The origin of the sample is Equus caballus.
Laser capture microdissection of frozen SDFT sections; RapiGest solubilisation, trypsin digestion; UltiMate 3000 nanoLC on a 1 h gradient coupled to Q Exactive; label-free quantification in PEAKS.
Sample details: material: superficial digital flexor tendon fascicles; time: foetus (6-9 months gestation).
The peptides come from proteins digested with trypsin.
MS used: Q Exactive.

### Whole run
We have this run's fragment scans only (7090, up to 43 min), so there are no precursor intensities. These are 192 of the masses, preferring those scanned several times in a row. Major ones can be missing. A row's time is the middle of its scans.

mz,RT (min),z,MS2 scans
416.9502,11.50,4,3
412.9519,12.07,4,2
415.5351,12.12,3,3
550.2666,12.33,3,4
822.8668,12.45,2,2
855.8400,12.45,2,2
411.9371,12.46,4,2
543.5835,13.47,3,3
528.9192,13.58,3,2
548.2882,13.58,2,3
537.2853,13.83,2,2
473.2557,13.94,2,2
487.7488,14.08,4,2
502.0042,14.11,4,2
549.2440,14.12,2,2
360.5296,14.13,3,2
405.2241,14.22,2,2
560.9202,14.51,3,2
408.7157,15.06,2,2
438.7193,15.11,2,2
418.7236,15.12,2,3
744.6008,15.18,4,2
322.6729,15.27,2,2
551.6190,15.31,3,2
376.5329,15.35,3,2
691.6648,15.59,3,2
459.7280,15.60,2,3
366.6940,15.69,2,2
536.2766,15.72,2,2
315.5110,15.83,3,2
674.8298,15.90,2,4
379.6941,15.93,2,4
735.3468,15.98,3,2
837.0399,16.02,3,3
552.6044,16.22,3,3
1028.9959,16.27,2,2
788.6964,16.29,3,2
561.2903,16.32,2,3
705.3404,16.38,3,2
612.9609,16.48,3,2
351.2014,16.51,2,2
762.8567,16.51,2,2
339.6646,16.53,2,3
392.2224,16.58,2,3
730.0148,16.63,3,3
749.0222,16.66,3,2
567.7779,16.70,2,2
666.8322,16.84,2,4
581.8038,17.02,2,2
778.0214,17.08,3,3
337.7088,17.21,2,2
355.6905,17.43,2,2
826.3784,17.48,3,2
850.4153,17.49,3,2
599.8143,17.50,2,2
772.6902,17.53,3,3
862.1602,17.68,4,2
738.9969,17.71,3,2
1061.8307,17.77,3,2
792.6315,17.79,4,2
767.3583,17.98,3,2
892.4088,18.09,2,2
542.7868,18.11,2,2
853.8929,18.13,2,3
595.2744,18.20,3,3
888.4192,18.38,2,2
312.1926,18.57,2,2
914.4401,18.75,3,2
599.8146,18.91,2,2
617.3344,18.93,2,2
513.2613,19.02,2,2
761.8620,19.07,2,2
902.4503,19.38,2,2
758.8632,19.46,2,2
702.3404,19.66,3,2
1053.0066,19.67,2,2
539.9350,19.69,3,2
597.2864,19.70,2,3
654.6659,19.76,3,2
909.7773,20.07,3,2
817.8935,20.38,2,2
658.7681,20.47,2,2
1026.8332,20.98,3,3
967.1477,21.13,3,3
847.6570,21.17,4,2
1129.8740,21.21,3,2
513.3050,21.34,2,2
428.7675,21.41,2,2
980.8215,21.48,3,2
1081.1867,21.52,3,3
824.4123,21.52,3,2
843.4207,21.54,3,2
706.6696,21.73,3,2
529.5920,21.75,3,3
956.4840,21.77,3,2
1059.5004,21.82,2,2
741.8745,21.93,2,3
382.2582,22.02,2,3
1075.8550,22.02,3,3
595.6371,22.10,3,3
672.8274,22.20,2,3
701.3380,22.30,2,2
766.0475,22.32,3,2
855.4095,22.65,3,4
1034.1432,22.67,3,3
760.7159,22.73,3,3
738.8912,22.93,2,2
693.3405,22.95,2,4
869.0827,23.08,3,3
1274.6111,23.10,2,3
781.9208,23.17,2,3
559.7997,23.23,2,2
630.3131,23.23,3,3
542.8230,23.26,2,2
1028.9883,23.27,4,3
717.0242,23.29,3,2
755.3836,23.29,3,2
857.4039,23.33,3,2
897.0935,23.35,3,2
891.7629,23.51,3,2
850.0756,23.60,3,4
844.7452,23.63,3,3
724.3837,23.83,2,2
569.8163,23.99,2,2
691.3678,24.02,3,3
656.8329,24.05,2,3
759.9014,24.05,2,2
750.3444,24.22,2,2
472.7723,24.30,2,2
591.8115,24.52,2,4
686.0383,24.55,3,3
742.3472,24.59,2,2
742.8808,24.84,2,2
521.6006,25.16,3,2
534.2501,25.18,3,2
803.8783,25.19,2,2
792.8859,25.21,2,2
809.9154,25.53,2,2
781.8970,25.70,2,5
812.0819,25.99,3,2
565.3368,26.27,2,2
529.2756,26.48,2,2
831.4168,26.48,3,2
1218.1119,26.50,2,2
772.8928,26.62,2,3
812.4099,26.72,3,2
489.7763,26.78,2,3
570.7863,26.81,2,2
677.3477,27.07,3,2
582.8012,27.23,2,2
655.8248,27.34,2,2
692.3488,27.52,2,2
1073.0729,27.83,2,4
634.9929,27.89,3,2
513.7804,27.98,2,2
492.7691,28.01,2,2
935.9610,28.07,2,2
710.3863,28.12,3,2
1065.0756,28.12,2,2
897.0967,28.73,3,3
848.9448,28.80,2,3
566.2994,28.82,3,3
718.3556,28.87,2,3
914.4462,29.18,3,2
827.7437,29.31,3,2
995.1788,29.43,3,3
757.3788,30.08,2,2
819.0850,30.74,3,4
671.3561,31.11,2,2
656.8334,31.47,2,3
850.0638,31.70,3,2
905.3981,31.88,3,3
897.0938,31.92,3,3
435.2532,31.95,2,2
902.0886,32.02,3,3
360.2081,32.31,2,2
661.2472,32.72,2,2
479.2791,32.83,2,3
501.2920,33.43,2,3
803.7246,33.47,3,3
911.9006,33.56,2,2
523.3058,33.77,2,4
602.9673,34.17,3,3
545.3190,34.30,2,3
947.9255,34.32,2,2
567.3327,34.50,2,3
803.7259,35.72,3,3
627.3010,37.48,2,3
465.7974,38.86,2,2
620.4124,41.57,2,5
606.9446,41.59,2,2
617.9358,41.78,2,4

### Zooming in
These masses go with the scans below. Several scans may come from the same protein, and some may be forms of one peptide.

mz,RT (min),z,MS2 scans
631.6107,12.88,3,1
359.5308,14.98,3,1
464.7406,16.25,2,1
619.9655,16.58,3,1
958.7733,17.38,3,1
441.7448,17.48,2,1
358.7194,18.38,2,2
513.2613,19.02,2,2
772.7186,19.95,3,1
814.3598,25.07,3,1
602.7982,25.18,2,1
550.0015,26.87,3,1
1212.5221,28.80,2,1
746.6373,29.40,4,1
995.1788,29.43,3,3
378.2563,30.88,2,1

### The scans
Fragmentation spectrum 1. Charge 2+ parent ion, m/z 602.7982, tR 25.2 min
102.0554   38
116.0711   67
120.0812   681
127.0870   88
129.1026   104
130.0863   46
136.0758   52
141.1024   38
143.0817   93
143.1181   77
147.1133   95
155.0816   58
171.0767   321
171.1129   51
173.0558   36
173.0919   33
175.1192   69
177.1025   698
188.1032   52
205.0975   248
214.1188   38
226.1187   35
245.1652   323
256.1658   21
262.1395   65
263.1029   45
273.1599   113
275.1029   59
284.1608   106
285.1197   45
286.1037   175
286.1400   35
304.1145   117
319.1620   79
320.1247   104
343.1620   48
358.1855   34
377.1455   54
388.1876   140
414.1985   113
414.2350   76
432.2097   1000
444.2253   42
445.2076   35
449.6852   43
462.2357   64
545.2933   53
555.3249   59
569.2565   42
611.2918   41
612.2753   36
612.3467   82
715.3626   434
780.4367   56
Candidate: GFDGLP(+15.99)GLP(+15.99)GDK, 0.75
Source protein: Collagen type XI alpha 1 chain (COL11A1, A0A5F5PZG0), if the peptide is right
Fragment ions: immonium F (120.0812) | y_1-18 (129.1026) | y_1-17 (130.0863) | internal P(+15.99)G-28 (143.0817) | internal GL-28 (143.1181) | y_1 (147.1133) | internal P(+15.99)G (171.0767) | internal GL (171.1129) | internal DG (173.0558) | a_2 (177.1025) | b_2 (205.0975) | y_2 (262.1395) | internal FD (263.1029) | internal GLP(+15.99) (284.1608) | internal P(+15.99)GD (286.1037) | internal DGL (286.1400) | y_3 (319.1620) | b_3 (320.1247) | y_7^2 (358.1855) | b_4 (377.1455) | y_4-18 (414.1985) | y_4 (432.2097) | y_5 (545.2933) | internal P(+15.99)GLP(+15.99)GD (569.2565) | y_7 (715.3626)

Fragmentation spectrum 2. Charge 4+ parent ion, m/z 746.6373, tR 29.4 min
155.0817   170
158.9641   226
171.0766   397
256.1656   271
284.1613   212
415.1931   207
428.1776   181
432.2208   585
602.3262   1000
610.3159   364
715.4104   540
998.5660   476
Candidate: GPSGEP(+15.99)GTAGPPGTP(+15.99)GPQGLLGAP(+15.99)GILGLP(+15.99)GSR, 0.10 / GPSGEPGTAGPP(+15.99)GTP(+15.99)GPQGLLGAP(+15.99)GILGLP(+15.99)GSR, 0.10 / GPSGEP(+15.99)GTAGPP(+15.99)GTPGPQGLLGAP(+15.99)GILGLP(+15.99)GSR, 0.10
The peaks do not settle the modification site.
Source protein: Collagen type I alpha 2 chain (COL1A2, F6RTI8), if the peptide is right
Fragment ions (best match): b_2 (155.0817) | internal P(+15.99)G (171.0766) | internal P(+15.99)GI (284.1613) | y_4-17 (415.1931) | b_5 (428.1776) | y_4 (432.2208) | y_6 (602.3262) | y_7 (715.4104) | y_10 (998.5660)

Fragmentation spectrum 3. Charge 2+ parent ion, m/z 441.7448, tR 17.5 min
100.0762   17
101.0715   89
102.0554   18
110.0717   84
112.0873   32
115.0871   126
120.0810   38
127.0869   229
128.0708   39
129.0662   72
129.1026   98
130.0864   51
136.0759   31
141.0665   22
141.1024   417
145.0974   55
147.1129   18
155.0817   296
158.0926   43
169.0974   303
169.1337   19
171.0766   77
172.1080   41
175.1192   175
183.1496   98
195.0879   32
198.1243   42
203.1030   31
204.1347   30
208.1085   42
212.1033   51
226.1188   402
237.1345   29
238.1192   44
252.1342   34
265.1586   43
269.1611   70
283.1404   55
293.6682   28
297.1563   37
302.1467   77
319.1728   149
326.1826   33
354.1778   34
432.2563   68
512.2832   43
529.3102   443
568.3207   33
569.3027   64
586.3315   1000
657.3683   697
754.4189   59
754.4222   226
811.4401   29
Candidate: GAPAEPGKR, 0.90
Source protein: IKBKB interacting protein (IKBIP, A0A3Q2LIQ6)
Fragment ions: a_2 (101.0715) | immonium E (102.0554) | immonium R-17 (112.0873) | internal PG-28 (127.0869) | b_2 (129.0662) | internal AP-28 (141.1024) | internal PG (155.0817) | y_1-17 (158.0926) | internal AP (169.0974) | y_1 (175.1192) | a_3 (198.1243) | b_3-18 (208.1085) | b_3 (226.1188) | a_4 (269.1611) | y_5^2 (293.6682) | b_4 (297.1563) | y_5-18 (568.3207) | y_5-17 (569.3027) | y_5 (586.3315) | y_6 (657.3683) | y_7 (754.4222)

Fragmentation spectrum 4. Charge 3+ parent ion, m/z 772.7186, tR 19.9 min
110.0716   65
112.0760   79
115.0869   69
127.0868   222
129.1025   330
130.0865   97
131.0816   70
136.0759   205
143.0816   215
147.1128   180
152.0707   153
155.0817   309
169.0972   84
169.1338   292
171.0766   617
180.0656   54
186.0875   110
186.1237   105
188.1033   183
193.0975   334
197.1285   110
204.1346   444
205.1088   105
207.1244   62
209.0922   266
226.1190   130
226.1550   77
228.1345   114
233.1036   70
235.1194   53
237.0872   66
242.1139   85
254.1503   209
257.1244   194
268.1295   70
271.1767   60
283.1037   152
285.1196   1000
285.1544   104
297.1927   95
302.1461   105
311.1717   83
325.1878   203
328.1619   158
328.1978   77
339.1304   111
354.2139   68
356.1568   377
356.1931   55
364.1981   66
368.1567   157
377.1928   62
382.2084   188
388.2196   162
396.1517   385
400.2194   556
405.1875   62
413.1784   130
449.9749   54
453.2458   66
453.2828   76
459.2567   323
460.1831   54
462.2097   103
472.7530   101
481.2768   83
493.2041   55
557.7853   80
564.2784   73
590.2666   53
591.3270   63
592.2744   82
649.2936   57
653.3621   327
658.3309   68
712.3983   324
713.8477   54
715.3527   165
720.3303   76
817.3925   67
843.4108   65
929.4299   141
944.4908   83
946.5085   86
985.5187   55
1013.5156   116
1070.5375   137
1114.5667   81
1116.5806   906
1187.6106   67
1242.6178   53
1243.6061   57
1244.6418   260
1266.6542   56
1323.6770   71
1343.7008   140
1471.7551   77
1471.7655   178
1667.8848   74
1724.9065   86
Candidate: GYP(+15.99)GNAGP(+15.99)VGAVGAP(+15.99)GPHGPVGPTGK, 0.25
Source protein: Collagen type I alpha 2 chain (COL1A2, F6RTI8), if the peptide is right
Fragment ions: immonium H (110.0716) | y_1-18 (129.1025) | y_1-17 (130.0865) | immonium Y (136.0759) | y_1 (147.1128) | y_2-18 (186.1237) | a_2 (193.0975) | y_2 (204.1346) | internal VGA (228.1345) | internal AGP(+15.99) (242.1139) | internal GPV (254.1503) | internal P(+15.99)GP (268.1295) | internal P(+15.99)GN (285.1196) | internal GAVG (285.1544) | internal GPVG (311.1717) | internal P(+15.99)GNA (356.1568) | internal P(+15.99)GPH (405.1875) | internal P(+15.99)GNAG (413.1784) | y_5 (459.2567) | internal P(+15.99)GPHG (462.2097) | y_8 (712.3983) | y_10 (946.5085) | y_11-18 (985.5187) | y_12 (1116.5806) | y_13 (1187.6106) | y_14 (1244.6418) | y_15 (1343.7008) | y_17 (1471.7655)

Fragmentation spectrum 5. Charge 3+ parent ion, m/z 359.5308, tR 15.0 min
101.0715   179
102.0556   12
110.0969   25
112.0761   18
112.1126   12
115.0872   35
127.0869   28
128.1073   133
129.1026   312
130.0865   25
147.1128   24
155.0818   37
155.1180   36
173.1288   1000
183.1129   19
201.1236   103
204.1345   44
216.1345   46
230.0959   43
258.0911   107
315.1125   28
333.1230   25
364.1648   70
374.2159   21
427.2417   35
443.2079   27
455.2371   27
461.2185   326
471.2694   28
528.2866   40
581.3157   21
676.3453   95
Candidate: TVTVSKPC(+57.02)GK, 0.99
Source protein: Pleiotrophin (PTN, A0A3Q2H233)
Fragment ions: y_1-18 (129.1026) | y_1-17 (130.0865) | y_1 (147.1128) | a_2 (173.1288) | b_2-18 (183.1129) | b_2 (201.1236) | y_2 (204.1345) | internal SK (216.1345) | internal PC(+57.02)-28 (230.0959) | internal PC(+57.02) (258.0911) | internal PC(+57.02)G (315.1125) | y_3 (364.1648) | y_4-18 (443.2079) | y_4 (461.2185) | y_6 (676.3453)

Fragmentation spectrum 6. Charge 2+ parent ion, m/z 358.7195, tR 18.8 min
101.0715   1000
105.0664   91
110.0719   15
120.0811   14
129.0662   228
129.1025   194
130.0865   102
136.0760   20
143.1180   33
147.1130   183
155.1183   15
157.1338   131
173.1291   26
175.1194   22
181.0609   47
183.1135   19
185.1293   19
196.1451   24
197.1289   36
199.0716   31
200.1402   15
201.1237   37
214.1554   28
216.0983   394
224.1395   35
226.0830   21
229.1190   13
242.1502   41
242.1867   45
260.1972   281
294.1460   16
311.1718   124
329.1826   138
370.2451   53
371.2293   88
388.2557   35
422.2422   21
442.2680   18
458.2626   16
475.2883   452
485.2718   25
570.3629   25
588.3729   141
Candidate: GALSQLK, 0.98
Source protein: Keratocan (KERA, A0A3Q2H3R3)
Fragment ions: a_2 (101.0715) | b_2 (129.0662) | y_1-18 (129.1025) | y_1-17 (130.0865) | y_1 (147.1130) | internal AL-28 (157.1338) | internal LS-28 (173.1291) | internal LS-18 (183.1135) | internal AL (185.1293) | internal LS (201.1237) | a_3 (214.1554) | internal SQ (216.0983) | b_3-18 (224.1395) | b_3 (242.1502) | y_2-18 (242.1867) | y_2 (260.1972) | b_4-18 (311.1718) | b_4 (329.1826) | y_3-18 (370.2451) | y_3-17 (371.2293) | y_3 (388.2557) | internal LSQL (442.2680) | y_4-17 (458.2626) | y_4 (475.2883) | y_5-18 (570.3629) | y_5 (588.3729)

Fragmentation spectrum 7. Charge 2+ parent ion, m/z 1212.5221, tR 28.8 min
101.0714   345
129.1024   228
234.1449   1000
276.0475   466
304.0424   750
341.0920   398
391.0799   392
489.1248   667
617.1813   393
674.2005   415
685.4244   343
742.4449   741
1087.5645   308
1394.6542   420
Candidate: C(+39.99)C(+57.02)QGQGQEVC(+57.02)FSEEGPQLISK, 0.40
Source protein: Alpha-fetoprotein (AFP, P49066), if the peptide is right
Fragment ions: immonium Q (101.0714) | y_1-18 (129.1024) | y_2 (234.1449) | a_2 (276.0475) | b_2 (304.0424) | b_4 (489.1248) | b_5 (617.1813) | b_6 (674.2005) | y_6 (685.4244) | y_7 (742.4449) | y_10 (1087.5645) | y_12 (1394.6542)

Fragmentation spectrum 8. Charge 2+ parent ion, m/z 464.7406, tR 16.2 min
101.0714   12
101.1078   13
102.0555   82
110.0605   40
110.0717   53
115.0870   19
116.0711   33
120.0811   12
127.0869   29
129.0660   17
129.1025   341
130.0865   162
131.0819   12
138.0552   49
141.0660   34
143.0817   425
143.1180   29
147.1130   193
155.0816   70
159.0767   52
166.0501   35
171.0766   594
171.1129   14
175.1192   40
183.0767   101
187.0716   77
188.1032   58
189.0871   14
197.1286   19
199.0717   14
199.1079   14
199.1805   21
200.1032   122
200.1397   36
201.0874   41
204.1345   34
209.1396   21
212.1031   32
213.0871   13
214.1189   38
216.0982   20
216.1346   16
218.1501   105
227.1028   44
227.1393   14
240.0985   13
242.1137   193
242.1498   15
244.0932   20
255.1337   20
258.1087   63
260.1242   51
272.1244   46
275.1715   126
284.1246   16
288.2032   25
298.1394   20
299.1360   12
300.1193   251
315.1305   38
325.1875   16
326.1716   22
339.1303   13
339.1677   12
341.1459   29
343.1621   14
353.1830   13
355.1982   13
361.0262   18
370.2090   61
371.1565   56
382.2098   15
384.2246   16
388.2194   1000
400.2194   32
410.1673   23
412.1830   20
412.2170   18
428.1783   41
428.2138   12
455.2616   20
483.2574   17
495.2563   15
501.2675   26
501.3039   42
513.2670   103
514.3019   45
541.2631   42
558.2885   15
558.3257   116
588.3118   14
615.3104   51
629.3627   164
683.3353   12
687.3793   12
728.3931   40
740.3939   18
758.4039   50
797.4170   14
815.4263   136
Candidate: GP(+15.99)EAGTPVGK, 0.45 / P(+15.99)GEAGTPVGK, 0.25
The order of two neighbouring residues is in doubt.
Source protein: Transcription activation suppressor family member 2 (TASOR2, A0A3Q2I2D0), if the peptide is right
Fragment ions (best match): immonium K (101.1078) | immonium E (102.0555) | y_1-18 (129.1025) | y_1-17 (130.0865) | a_2 (143.0817) | y_1 (147.1130) | b_2 (171.0766) | y_2 (204.1345) | internal EAG-18 (240.0985) | y_5-18^2 (242.1498) | internal EAG (258.1087) | a_3 (272.1244) | b_3 (300.1193) | a_4 (343.1621) | internal GTPV (355.1982) | b_4 (371.1565) | b_5-18 (410.1673) | b_5 (428.1783) | y_5 (501.3039) | y_6 (558.3257) | y_7 (629.3627) | y_8-18 (740.3939) | y_8 (758.4039)

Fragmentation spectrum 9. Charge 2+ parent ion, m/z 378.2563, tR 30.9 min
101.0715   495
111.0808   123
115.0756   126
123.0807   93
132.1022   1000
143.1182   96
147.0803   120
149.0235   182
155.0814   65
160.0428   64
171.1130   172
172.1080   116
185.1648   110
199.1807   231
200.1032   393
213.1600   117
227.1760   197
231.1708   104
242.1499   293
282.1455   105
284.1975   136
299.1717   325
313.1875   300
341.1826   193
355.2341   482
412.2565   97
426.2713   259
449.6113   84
Candidate: LLQAVVI, 0.95
Source protein: Keratocan (KERA, A0A3Q2H3R3)
Fragment ions: immonium Q (101.0715) | y_1 (132.1022) | a_2 (199.1807) | y_2-18 (213.1600) | b_2 (227.1760) | y_2 (231.1708) | internal QAV (299.1717) | internal LQA (313.1875) | b_3 (355.2341) | internal LQAV (412.2565) | b_4 (426.2713)

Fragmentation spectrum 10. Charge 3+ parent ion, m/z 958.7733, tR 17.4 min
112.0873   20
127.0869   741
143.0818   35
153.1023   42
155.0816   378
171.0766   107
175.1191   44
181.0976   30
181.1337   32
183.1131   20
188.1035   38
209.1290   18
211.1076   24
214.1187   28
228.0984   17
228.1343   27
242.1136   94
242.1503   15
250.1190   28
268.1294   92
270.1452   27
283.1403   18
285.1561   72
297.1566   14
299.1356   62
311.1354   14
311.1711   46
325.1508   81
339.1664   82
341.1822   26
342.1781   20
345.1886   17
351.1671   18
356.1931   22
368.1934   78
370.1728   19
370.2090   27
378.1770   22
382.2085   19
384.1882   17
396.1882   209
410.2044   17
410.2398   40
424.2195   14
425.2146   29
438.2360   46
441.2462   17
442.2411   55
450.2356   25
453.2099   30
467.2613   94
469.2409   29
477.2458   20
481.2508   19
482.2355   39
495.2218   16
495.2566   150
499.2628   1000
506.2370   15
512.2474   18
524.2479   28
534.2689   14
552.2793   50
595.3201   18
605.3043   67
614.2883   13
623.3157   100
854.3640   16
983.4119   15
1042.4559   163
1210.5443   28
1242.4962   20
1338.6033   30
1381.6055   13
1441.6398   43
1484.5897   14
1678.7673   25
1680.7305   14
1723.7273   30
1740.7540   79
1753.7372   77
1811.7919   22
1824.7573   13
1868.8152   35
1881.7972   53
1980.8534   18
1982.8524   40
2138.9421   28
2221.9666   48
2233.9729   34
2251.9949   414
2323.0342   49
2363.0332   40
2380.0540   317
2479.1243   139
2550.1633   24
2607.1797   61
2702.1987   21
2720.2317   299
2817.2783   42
Candidate: GPP(+15.99)GAVGAP(+15.99)GVNGAP(+15.99)GEAGRDGNP(+15.99)GSDGPP(+15.99)GR, 0.70
Source protein: Collagen type I alpha 2 chain (COL1A2, F6RTI8), if the peptide is right
Fragment ions: immonium R-17 (112.0873) | a_2 (127.0869) | internal P(+15.99)G-28 (143.0818) | b_2 (155.0816) | internal P(+15.99)G (171.0766) | y_1 (175.1191) | internal PP(+15.99)-28 (183.1131) | internal PP(+15.99) (211.1076) | internal VN (214.1187) | internal NP(+15.99) (228.0984) | internal GAV (228.1343) | internal P(+15.99)GA (242.1136) | b_3-18 (250.1190) | b_3 (268.1294) | internal P(+15.99)GV (270.1452) | internal GAVG (285.1561) | a_4 (297.1566) | y_6-17^2 (299.1356) | b_4 (325.1508) | internal PP(+15.99)GA (339.1664) | internal P(+15.99)GAV (341.1822) | internal VNGA (342.1781) | y_3 (345.1886) | y_7^2 (351.1671) | a_5 (368.1934) | b_5-18 (378.1770) | internal P(+15.99)GVN (384.1882) | b_5 (396.1882) | y_4-17 (425.2146) | internal PP(+15.99)GAV (438.2360) | y_4 (442.2411) | a_6 (467.2613) | internal P(+15.99)GAVGA (469.2409) | b_6-18 (477.2458) | y_5-17 (482.2355) | b_6 (495.2566) | y_5 (499.2628) | internal P(+15.99)GVNGA (512.2474) | b_7-18 (534.2689) | b_7 (552.2793) | a_8 (595.3201) | b_8-18 (605.3043) | y_6 (614.2883) | b_8 (623.3157) | y_9-17 (854.3640) | y_21-17^2 (983.4119) | y_11 (1042.4559) | y_15 (1441.6398) | y_18-17 (1723.7273) | y_18 (1740.7540) | y_19 (1811.7919) | y_20 (1868.8152) | y_21 (1982.8524) | y_23 (2138.9421) | y_24-18 (2233.9729) | y_24 (2251.9949) | y_25 (2323.0342) | y_26-17 (2363.0332) | y_26 (2380.0540) | y_27 (2479.1243) | y_28 (2550.1633) | y_29 (2607.1797) | y_30-18 (2702.1987) | y_30 (2720.2317) | y_31 (2817.2783)

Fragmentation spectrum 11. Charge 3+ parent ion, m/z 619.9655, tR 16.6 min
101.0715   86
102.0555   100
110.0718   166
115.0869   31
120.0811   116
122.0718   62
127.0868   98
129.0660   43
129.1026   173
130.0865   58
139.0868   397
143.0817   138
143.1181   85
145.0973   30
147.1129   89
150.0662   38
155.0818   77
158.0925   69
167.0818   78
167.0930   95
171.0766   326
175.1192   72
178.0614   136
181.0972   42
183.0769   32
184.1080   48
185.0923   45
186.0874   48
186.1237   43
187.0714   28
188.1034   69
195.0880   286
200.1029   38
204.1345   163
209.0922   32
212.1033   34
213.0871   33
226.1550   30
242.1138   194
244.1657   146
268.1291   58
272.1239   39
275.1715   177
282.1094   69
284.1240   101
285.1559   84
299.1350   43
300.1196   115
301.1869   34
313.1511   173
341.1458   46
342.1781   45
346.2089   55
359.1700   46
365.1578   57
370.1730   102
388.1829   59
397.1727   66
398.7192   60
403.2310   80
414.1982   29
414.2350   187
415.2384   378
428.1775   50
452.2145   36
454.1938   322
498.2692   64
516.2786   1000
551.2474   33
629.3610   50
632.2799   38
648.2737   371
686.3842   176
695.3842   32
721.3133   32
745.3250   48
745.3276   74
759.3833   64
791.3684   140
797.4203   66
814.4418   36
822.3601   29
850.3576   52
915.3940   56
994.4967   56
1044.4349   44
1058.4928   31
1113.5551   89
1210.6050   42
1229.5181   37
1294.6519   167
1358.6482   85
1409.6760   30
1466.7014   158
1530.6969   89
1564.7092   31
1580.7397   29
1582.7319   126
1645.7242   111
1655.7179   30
Candidate: GHP(+15.99)GP(+15.99)P(+15.99)GPP(+15.99)GEQGLP(+15.99)GAAGK, 0.70
Source protein: Collagen type XI alpha 1 chain (COL11A1, A0A5F5PZG0), if the peptide is right
Fragment ions: immonium Q (101.0715) | immonium E (102.0555) | immonium H (110.0718) | y_1-18 (129.1026) | y_1-17 (130.0865) | y_1 (147.1129) | a_2 (167.0930) | y_2-18 (186.1237) | b_2 (195.0880) | internal GAA (200.1029) | y_2 (204.1345) | internal P(+15.99)GA (242.1138) | internal P(+15.99)GP (268.1291) | y_3 (275.1715) | internal P(+15.99)GE-18 (282.1094) | internal P(+15.99)GP(+15.99) (284.1240) | internal P(+15.99)GE (300.1196) | internal P(+15.99)GAA (313.1511) | internal GP(+15.99)P(+15.99)G (341.1458) | y_4 (346.2089) | b_4 (365.1578) | internal P(+15.99)GAAG (370.1730) | internal P(+15.99)GP(+15.99)P(+15.99) (397.1727) | y_5 (403.2310) | internal P(+15.99)GEQ (428.1775) | internal P(+15.99)GP(+15.99)P(+15.99)G (454.1938) | y_6 (516.2786) | internal P(+15.99)GP(+15.99)P(+15.99)GP (551.2474) | y_7 (629.3610) | b_7 (648.2737) | y_8 (686.3842) | b_8 (745.3276) | y_9-17 (797.4203) | y_9 (814.4418) | b_10 (915.3940) | b_11 (1044.4349) | y_12 (1113.5551) | y_13 (1210.6050) | b_13 (1229.5181)

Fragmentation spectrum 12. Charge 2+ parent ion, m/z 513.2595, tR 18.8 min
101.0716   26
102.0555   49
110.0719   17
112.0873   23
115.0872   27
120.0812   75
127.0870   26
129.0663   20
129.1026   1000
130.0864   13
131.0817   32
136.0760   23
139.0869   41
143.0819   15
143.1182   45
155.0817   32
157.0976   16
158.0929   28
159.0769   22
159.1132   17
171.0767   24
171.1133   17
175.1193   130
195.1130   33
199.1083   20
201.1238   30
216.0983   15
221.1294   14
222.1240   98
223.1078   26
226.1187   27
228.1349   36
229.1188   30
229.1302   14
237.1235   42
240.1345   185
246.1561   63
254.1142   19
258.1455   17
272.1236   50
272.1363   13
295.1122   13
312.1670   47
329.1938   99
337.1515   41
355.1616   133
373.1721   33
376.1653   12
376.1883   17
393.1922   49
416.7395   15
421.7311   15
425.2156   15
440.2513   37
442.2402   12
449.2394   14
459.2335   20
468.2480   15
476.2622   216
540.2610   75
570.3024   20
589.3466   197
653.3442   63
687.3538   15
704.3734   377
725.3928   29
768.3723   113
Candidate: EKDLFM(+15.99)AR, 0.99
Source protein: Alpha-fetoprotein (AFP, P49066)
Fragment ions: a_1 (102.0555) | immonium R-17 (112.0873) | immonium F (120.0812) | y_1-17 (158.0929) | y_1 (175.1193) | y_2-17 (229.1302) | b_2-18 (240.1345) | y_2 (246.1561) | b_2 (258.1455) | y_3-64 (329.1938) | b_3-18 (355.1616) | b_3 (373.1721) | y_3-17 (376.1653) | internal DLF (376.1883) | y_3 (393.1922) | b_4-18 (468.2480) | y_4-64 (476.2622) | y_4 (540.2610) | y_5-64 (589.3466) | y_5 (653.3442) | y_6-64 (704.3734) | y_6 (768.3723)

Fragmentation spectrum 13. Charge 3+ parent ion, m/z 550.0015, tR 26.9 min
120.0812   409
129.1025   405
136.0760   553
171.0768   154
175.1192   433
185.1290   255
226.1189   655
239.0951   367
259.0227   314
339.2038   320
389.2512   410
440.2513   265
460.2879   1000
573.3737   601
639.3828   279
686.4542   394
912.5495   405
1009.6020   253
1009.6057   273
Candidate: KAPQLTPPELIALTR, 0.99
Source protein: Alpha-fetoprotein (AFP, P49066)
Fragment ions: y_1 (175.1192) | internal IA (185.1290) | internal PQ (226.1189) | internal PQL (339.2038) | y_3 (389.2512) | internal PQLT (440.2513) | y_4 (460.2879) | y_5 (573.3737) | b_6 (639.3828) | y_6 (686.4542) | y_8 (912.5495) | y_9 (1009.6057)

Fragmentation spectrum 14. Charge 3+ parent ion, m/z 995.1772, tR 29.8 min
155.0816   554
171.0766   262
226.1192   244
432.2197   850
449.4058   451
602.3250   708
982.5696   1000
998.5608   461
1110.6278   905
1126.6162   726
Candidate: unknown

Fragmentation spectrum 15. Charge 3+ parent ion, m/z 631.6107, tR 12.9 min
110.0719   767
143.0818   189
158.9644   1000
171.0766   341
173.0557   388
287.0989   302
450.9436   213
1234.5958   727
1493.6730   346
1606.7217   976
Candidate: DGNP(+15.99)GSDGPP(+15.99)GRDGQP(+15.99)GHK, 0.35
Source protein: Collagen type I alpha 2 chain (COL1A2, F6RTI8), if the peptide is right
Fragment ions: immonium H (110.0719) | internal P(+15.99)G-28 (143.0818) | internal P(+15.99)G (171.0766) | b_2 (173.0557) | b_3 (287.0989) | y_12 (1234.5958) | y_15 (1493.6730) | y_16 (1606.7217)

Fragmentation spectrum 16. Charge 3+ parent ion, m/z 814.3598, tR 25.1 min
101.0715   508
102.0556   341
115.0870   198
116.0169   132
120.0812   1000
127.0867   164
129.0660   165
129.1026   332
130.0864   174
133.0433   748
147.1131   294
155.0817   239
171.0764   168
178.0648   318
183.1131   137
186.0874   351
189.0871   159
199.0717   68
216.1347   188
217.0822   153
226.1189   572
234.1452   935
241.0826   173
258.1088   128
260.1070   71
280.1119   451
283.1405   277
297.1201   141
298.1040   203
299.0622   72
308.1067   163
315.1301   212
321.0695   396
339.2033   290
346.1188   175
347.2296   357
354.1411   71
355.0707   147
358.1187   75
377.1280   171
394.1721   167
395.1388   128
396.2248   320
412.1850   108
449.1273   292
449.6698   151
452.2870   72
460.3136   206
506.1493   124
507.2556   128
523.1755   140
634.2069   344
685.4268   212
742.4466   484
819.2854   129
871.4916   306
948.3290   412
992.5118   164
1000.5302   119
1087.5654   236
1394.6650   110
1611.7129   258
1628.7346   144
Candidate: C(+57.02)C(+57.02)QGQGQEVC(+57.02)FSEEGPQLISK, 0.99
Source protein: Alpha-fetoprotein (AFP, P49066)
Fragment ions: immonium Q (101.0715) | immonium E (102.0556) | immonium F (120.0812) | internal GP-28 (127.0867) | y_1-18 (129.1026) | y_1-17 (130.0864) | a_1 (133.0433) | y_1 (147.1131) | internal GP (155.0817) | internal QG (186.0874) | internal SE-28 (189.0871) | internal SE-18 (199.0717) | y_2-18 (216.1347) | internal SE (217.0822) | internal PQ (226.1189) | y_2 (234.1452) | internal QE (258.1088) | internal VC(+57.02) (260.1070) | internal C(+57.02)F-28 (280.1119) | internal GPQ (283.1405) | internal GQE-18 (297.1201) | internal C(+57.02)F (308.1067) | internal GQE (315.1301) | b_2 (321.0695) | internal PQL (339.2033) | internal C(+57.02)QG (346.1188) | y_3 (347.2296) | internal C(+57.02)FS-18 (377.1280) | internal C(+57.02)FS (395.1388) | internal GPQL (396.2248) | internal EGPQ (412.1850) | b_3 (449.1273) | internal PQLI (452.2870) | y_4 (460.3136) | b_4 (506.1493) | b_5 (634.2069) | y_6 (685.4268) | y_7 (742.4466) | b_7 (819.2854) | y_8 (871.4916) | b_8 (948.3290) | y_9 (1000.5302) | y_10 (1087.5654) | y_12 (1394.6650)

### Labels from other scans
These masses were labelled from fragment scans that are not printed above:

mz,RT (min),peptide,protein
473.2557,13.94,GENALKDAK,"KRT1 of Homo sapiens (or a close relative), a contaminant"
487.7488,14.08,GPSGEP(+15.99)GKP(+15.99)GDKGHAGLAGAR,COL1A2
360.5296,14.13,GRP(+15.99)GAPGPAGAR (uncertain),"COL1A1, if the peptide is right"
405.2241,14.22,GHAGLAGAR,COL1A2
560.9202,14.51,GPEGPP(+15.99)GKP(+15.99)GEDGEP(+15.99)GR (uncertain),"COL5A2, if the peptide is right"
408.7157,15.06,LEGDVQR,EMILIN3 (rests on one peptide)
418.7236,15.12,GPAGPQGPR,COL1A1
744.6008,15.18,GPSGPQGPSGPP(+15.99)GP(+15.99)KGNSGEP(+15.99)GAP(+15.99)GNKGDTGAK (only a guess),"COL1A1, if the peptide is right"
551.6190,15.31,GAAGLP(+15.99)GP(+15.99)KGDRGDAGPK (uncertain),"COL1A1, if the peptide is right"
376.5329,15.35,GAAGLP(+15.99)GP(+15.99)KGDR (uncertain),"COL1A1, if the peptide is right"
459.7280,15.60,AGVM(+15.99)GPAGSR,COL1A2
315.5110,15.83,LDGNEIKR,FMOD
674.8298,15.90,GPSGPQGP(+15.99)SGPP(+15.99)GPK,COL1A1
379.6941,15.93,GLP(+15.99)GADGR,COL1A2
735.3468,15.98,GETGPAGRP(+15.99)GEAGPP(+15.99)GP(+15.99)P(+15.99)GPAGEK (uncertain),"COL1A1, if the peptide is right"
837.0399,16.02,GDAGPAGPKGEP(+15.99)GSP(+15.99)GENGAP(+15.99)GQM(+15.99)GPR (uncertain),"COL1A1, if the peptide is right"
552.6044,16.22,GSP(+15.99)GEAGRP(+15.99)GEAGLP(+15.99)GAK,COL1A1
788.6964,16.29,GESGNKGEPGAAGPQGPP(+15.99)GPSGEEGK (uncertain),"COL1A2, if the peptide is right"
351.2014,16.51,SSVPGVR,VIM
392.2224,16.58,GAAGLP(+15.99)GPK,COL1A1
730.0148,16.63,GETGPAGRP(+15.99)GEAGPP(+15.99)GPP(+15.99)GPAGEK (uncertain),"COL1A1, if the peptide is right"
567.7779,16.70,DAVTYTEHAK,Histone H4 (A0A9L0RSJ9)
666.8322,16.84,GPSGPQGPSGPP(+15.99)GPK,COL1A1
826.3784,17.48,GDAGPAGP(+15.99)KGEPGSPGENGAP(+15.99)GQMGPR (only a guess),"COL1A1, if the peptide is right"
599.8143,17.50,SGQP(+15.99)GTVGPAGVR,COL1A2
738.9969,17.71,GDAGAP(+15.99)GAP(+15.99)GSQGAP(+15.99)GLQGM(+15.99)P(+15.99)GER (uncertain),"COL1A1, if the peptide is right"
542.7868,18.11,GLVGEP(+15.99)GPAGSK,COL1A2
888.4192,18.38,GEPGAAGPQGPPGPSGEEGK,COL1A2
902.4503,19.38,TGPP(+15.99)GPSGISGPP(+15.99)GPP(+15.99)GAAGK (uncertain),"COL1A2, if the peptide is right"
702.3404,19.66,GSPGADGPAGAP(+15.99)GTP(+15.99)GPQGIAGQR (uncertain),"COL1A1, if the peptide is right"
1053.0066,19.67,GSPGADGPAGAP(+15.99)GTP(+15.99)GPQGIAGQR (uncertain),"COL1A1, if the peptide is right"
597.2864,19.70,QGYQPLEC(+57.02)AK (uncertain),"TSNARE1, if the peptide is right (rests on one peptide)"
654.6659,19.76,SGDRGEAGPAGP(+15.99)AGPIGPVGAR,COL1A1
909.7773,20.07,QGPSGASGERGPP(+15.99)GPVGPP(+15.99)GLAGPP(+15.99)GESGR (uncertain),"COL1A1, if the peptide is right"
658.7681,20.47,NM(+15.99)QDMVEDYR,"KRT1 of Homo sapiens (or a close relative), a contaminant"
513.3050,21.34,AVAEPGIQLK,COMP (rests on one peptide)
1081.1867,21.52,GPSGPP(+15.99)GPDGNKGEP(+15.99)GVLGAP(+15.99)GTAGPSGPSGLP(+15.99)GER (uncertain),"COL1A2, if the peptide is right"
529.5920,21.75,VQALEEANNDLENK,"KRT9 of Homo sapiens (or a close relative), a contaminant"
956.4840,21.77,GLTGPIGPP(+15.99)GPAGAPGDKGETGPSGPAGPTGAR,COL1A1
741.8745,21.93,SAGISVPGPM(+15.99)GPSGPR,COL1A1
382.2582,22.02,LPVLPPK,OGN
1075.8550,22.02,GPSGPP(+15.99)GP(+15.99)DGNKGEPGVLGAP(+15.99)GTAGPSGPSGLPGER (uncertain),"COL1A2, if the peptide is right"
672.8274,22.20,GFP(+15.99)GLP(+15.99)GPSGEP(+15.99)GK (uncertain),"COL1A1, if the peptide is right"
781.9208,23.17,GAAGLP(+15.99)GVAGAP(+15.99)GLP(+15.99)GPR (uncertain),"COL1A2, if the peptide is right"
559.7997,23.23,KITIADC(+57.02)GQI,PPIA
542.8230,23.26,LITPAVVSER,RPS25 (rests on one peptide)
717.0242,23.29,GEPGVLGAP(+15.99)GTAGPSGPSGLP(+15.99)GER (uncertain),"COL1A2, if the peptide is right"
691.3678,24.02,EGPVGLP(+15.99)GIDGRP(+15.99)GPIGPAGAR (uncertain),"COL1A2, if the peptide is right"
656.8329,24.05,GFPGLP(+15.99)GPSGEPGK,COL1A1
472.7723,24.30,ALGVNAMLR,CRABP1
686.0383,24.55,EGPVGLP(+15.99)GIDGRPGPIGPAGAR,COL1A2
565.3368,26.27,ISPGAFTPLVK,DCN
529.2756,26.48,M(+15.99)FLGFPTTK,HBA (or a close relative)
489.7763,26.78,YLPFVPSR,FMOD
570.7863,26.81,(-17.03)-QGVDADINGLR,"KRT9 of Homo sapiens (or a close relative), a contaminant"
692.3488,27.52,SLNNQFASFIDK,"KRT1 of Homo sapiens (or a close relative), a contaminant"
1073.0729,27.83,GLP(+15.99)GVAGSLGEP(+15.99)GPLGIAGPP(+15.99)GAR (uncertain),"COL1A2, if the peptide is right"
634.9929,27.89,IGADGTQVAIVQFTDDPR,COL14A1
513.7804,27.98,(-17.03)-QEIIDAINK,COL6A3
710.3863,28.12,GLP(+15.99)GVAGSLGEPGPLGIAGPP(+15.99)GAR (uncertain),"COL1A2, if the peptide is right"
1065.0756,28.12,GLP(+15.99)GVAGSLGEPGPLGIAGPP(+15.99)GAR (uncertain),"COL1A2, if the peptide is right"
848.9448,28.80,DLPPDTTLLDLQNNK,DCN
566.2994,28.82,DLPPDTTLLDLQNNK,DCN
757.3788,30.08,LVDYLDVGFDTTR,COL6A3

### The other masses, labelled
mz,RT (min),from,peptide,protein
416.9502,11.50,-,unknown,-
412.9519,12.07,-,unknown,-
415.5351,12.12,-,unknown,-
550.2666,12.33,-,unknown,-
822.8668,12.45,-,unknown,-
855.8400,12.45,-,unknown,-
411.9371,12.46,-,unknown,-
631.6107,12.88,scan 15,DGNP(+15.99)GSDGPP(+15.99)GRDGQP(+15.99)GHK (only a guess),"COL1A2, if the peptide is right"
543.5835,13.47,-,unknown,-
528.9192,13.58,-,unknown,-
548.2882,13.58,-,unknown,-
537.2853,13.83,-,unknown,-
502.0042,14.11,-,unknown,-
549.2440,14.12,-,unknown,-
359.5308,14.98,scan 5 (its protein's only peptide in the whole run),TVTVSKPC(+57.02)GK,PTN (rests on one peptide)
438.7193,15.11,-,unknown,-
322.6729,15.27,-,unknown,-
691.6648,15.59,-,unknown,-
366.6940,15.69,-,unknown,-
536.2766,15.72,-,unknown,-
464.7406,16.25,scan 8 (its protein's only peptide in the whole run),GP(+15.99)EAGTPVGK (only a guess),"TASOR2, if the peptide is right (rests on one peptide)"
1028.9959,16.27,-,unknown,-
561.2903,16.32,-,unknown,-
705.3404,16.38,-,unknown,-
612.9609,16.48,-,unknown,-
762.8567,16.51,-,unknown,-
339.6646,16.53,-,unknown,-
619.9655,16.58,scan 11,GHP(+15.99)GP(+15.99)P(+15.99)GPP(+15.99)GEQGLP(+15.99)GAAGK (uncertain),"COL11A1, if the peptide is right"
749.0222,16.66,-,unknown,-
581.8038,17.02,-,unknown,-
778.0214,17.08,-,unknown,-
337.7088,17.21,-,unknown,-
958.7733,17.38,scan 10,GPP(+15.99)GAVGAP(+15.99)GVNGAP(+15.99)GEAGRDGNP(+15.99)GSDGPP(+15.99)GR (uncertain),"COL1A2, if the peptide is right"
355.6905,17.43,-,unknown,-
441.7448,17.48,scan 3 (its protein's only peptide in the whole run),GAPAEPGKR,IKBIP (rests on one peptide)
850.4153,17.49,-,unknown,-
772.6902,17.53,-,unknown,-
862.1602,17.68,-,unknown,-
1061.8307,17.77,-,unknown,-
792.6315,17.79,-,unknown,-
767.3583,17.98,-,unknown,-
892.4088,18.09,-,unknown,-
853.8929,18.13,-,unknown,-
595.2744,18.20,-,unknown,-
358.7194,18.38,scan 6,GALSQLK,KERA
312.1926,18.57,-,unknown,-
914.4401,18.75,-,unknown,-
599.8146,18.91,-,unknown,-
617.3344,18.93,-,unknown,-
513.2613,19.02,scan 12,EKDLFM(+15.99)AR,AFP
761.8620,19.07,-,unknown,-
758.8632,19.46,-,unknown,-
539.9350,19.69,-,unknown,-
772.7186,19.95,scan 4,GYP(+15.99)GNAGP(+15.99)VGAVGAP(+15.99)GPHGPVGPTGK (only a guess),"COL1A2, if the peptide is right"
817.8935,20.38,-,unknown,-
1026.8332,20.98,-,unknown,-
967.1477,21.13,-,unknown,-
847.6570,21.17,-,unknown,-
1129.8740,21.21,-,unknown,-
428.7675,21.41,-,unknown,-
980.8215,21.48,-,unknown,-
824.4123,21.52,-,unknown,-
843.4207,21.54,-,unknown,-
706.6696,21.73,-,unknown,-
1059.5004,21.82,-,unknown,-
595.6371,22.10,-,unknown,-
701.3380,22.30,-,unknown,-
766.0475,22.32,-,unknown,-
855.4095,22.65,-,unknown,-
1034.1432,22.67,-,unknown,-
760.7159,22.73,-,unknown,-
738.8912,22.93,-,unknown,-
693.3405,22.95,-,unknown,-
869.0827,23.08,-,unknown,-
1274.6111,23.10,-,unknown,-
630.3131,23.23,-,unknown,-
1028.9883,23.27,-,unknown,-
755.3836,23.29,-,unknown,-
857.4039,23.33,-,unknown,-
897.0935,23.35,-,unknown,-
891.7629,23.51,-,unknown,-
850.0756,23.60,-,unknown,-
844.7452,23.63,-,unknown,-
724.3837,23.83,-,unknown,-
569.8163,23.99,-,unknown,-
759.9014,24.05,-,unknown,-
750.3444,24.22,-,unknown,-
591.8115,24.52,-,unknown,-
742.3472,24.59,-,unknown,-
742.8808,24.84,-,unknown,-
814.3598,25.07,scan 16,C(+57.02)C(+57.02)QGQGQEVC(+57.02)FSEEGPQLISK,AFP
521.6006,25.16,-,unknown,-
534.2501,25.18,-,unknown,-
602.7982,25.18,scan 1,GFDGLP(+15.99)GLP(+15.99)GDK (uncertain),"COL11A1, if the peptide is right"
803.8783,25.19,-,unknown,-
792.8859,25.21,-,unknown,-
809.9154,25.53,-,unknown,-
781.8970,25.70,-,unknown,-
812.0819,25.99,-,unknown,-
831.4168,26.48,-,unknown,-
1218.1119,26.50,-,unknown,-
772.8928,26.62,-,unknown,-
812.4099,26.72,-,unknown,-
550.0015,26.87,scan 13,KAPQLTPPELIALTR,AFP
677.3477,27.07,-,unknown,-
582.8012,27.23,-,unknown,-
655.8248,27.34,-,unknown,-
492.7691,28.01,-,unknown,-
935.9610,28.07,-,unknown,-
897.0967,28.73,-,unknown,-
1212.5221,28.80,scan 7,C(+39.99)C(+57.02)QGQGQEVC(+57.02)FSEEGPQLISK (only a guess),"AFP, if the peptide is right"
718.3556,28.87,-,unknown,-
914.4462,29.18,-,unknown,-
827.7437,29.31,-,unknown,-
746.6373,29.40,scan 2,GPSGEP(+15.99)GTAGPPGTP(+15.99)GPQGLLGAP(+15.99)GILGLP(+15.99)GSR (only a guess),"COL1A2, if the peptide is right"
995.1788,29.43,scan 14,unknown,-
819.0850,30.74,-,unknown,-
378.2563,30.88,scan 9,LLQAVVI,KERA
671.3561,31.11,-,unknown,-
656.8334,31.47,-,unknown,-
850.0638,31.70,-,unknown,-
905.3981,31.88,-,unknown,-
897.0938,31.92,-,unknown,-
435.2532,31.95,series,"probably an ethoxylated polymer, one of a series with steps of C2H4O",-
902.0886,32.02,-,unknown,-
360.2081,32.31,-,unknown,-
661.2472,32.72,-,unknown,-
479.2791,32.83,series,"probably an ethoxylated polymer, one of a series with steps of C2H4O",-
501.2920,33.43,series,"probably an ethoxylated polymer, one of a series with steps of C2H4O",-
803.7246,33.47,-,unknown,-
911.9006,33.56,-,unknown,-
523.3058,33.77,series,"probably an ethoxylated polymer, one of a series with steps of C2H4O",-
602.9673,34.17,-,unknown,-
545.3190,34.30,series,"probably an ethoxylated polymer, one of a series with steps of C2H4O",-
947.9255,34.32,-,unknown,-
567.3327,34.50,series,"probably an ethoxylated polymer, one of a series with steps of C2H4O",-
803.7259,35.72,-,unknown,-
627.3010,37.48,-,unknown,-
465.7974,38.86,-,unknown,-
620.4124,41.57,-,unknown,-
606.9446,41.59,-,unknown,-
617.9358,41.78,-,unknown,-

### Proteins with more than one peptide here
- Scans 6 and 9: 2 peptides of Keratocan (KERA, A0A3Q2H3R3). These scans cover residues 152-158 and 383-389 of its 389 residues.
- Scans 12, 13 and 16: 3 peptides of Alpha-fetoprotein (AFP, P49066). These scans cover residues 346-353, 438-452 and 582-602 of its 609 residues. Scan 7 may belong here too.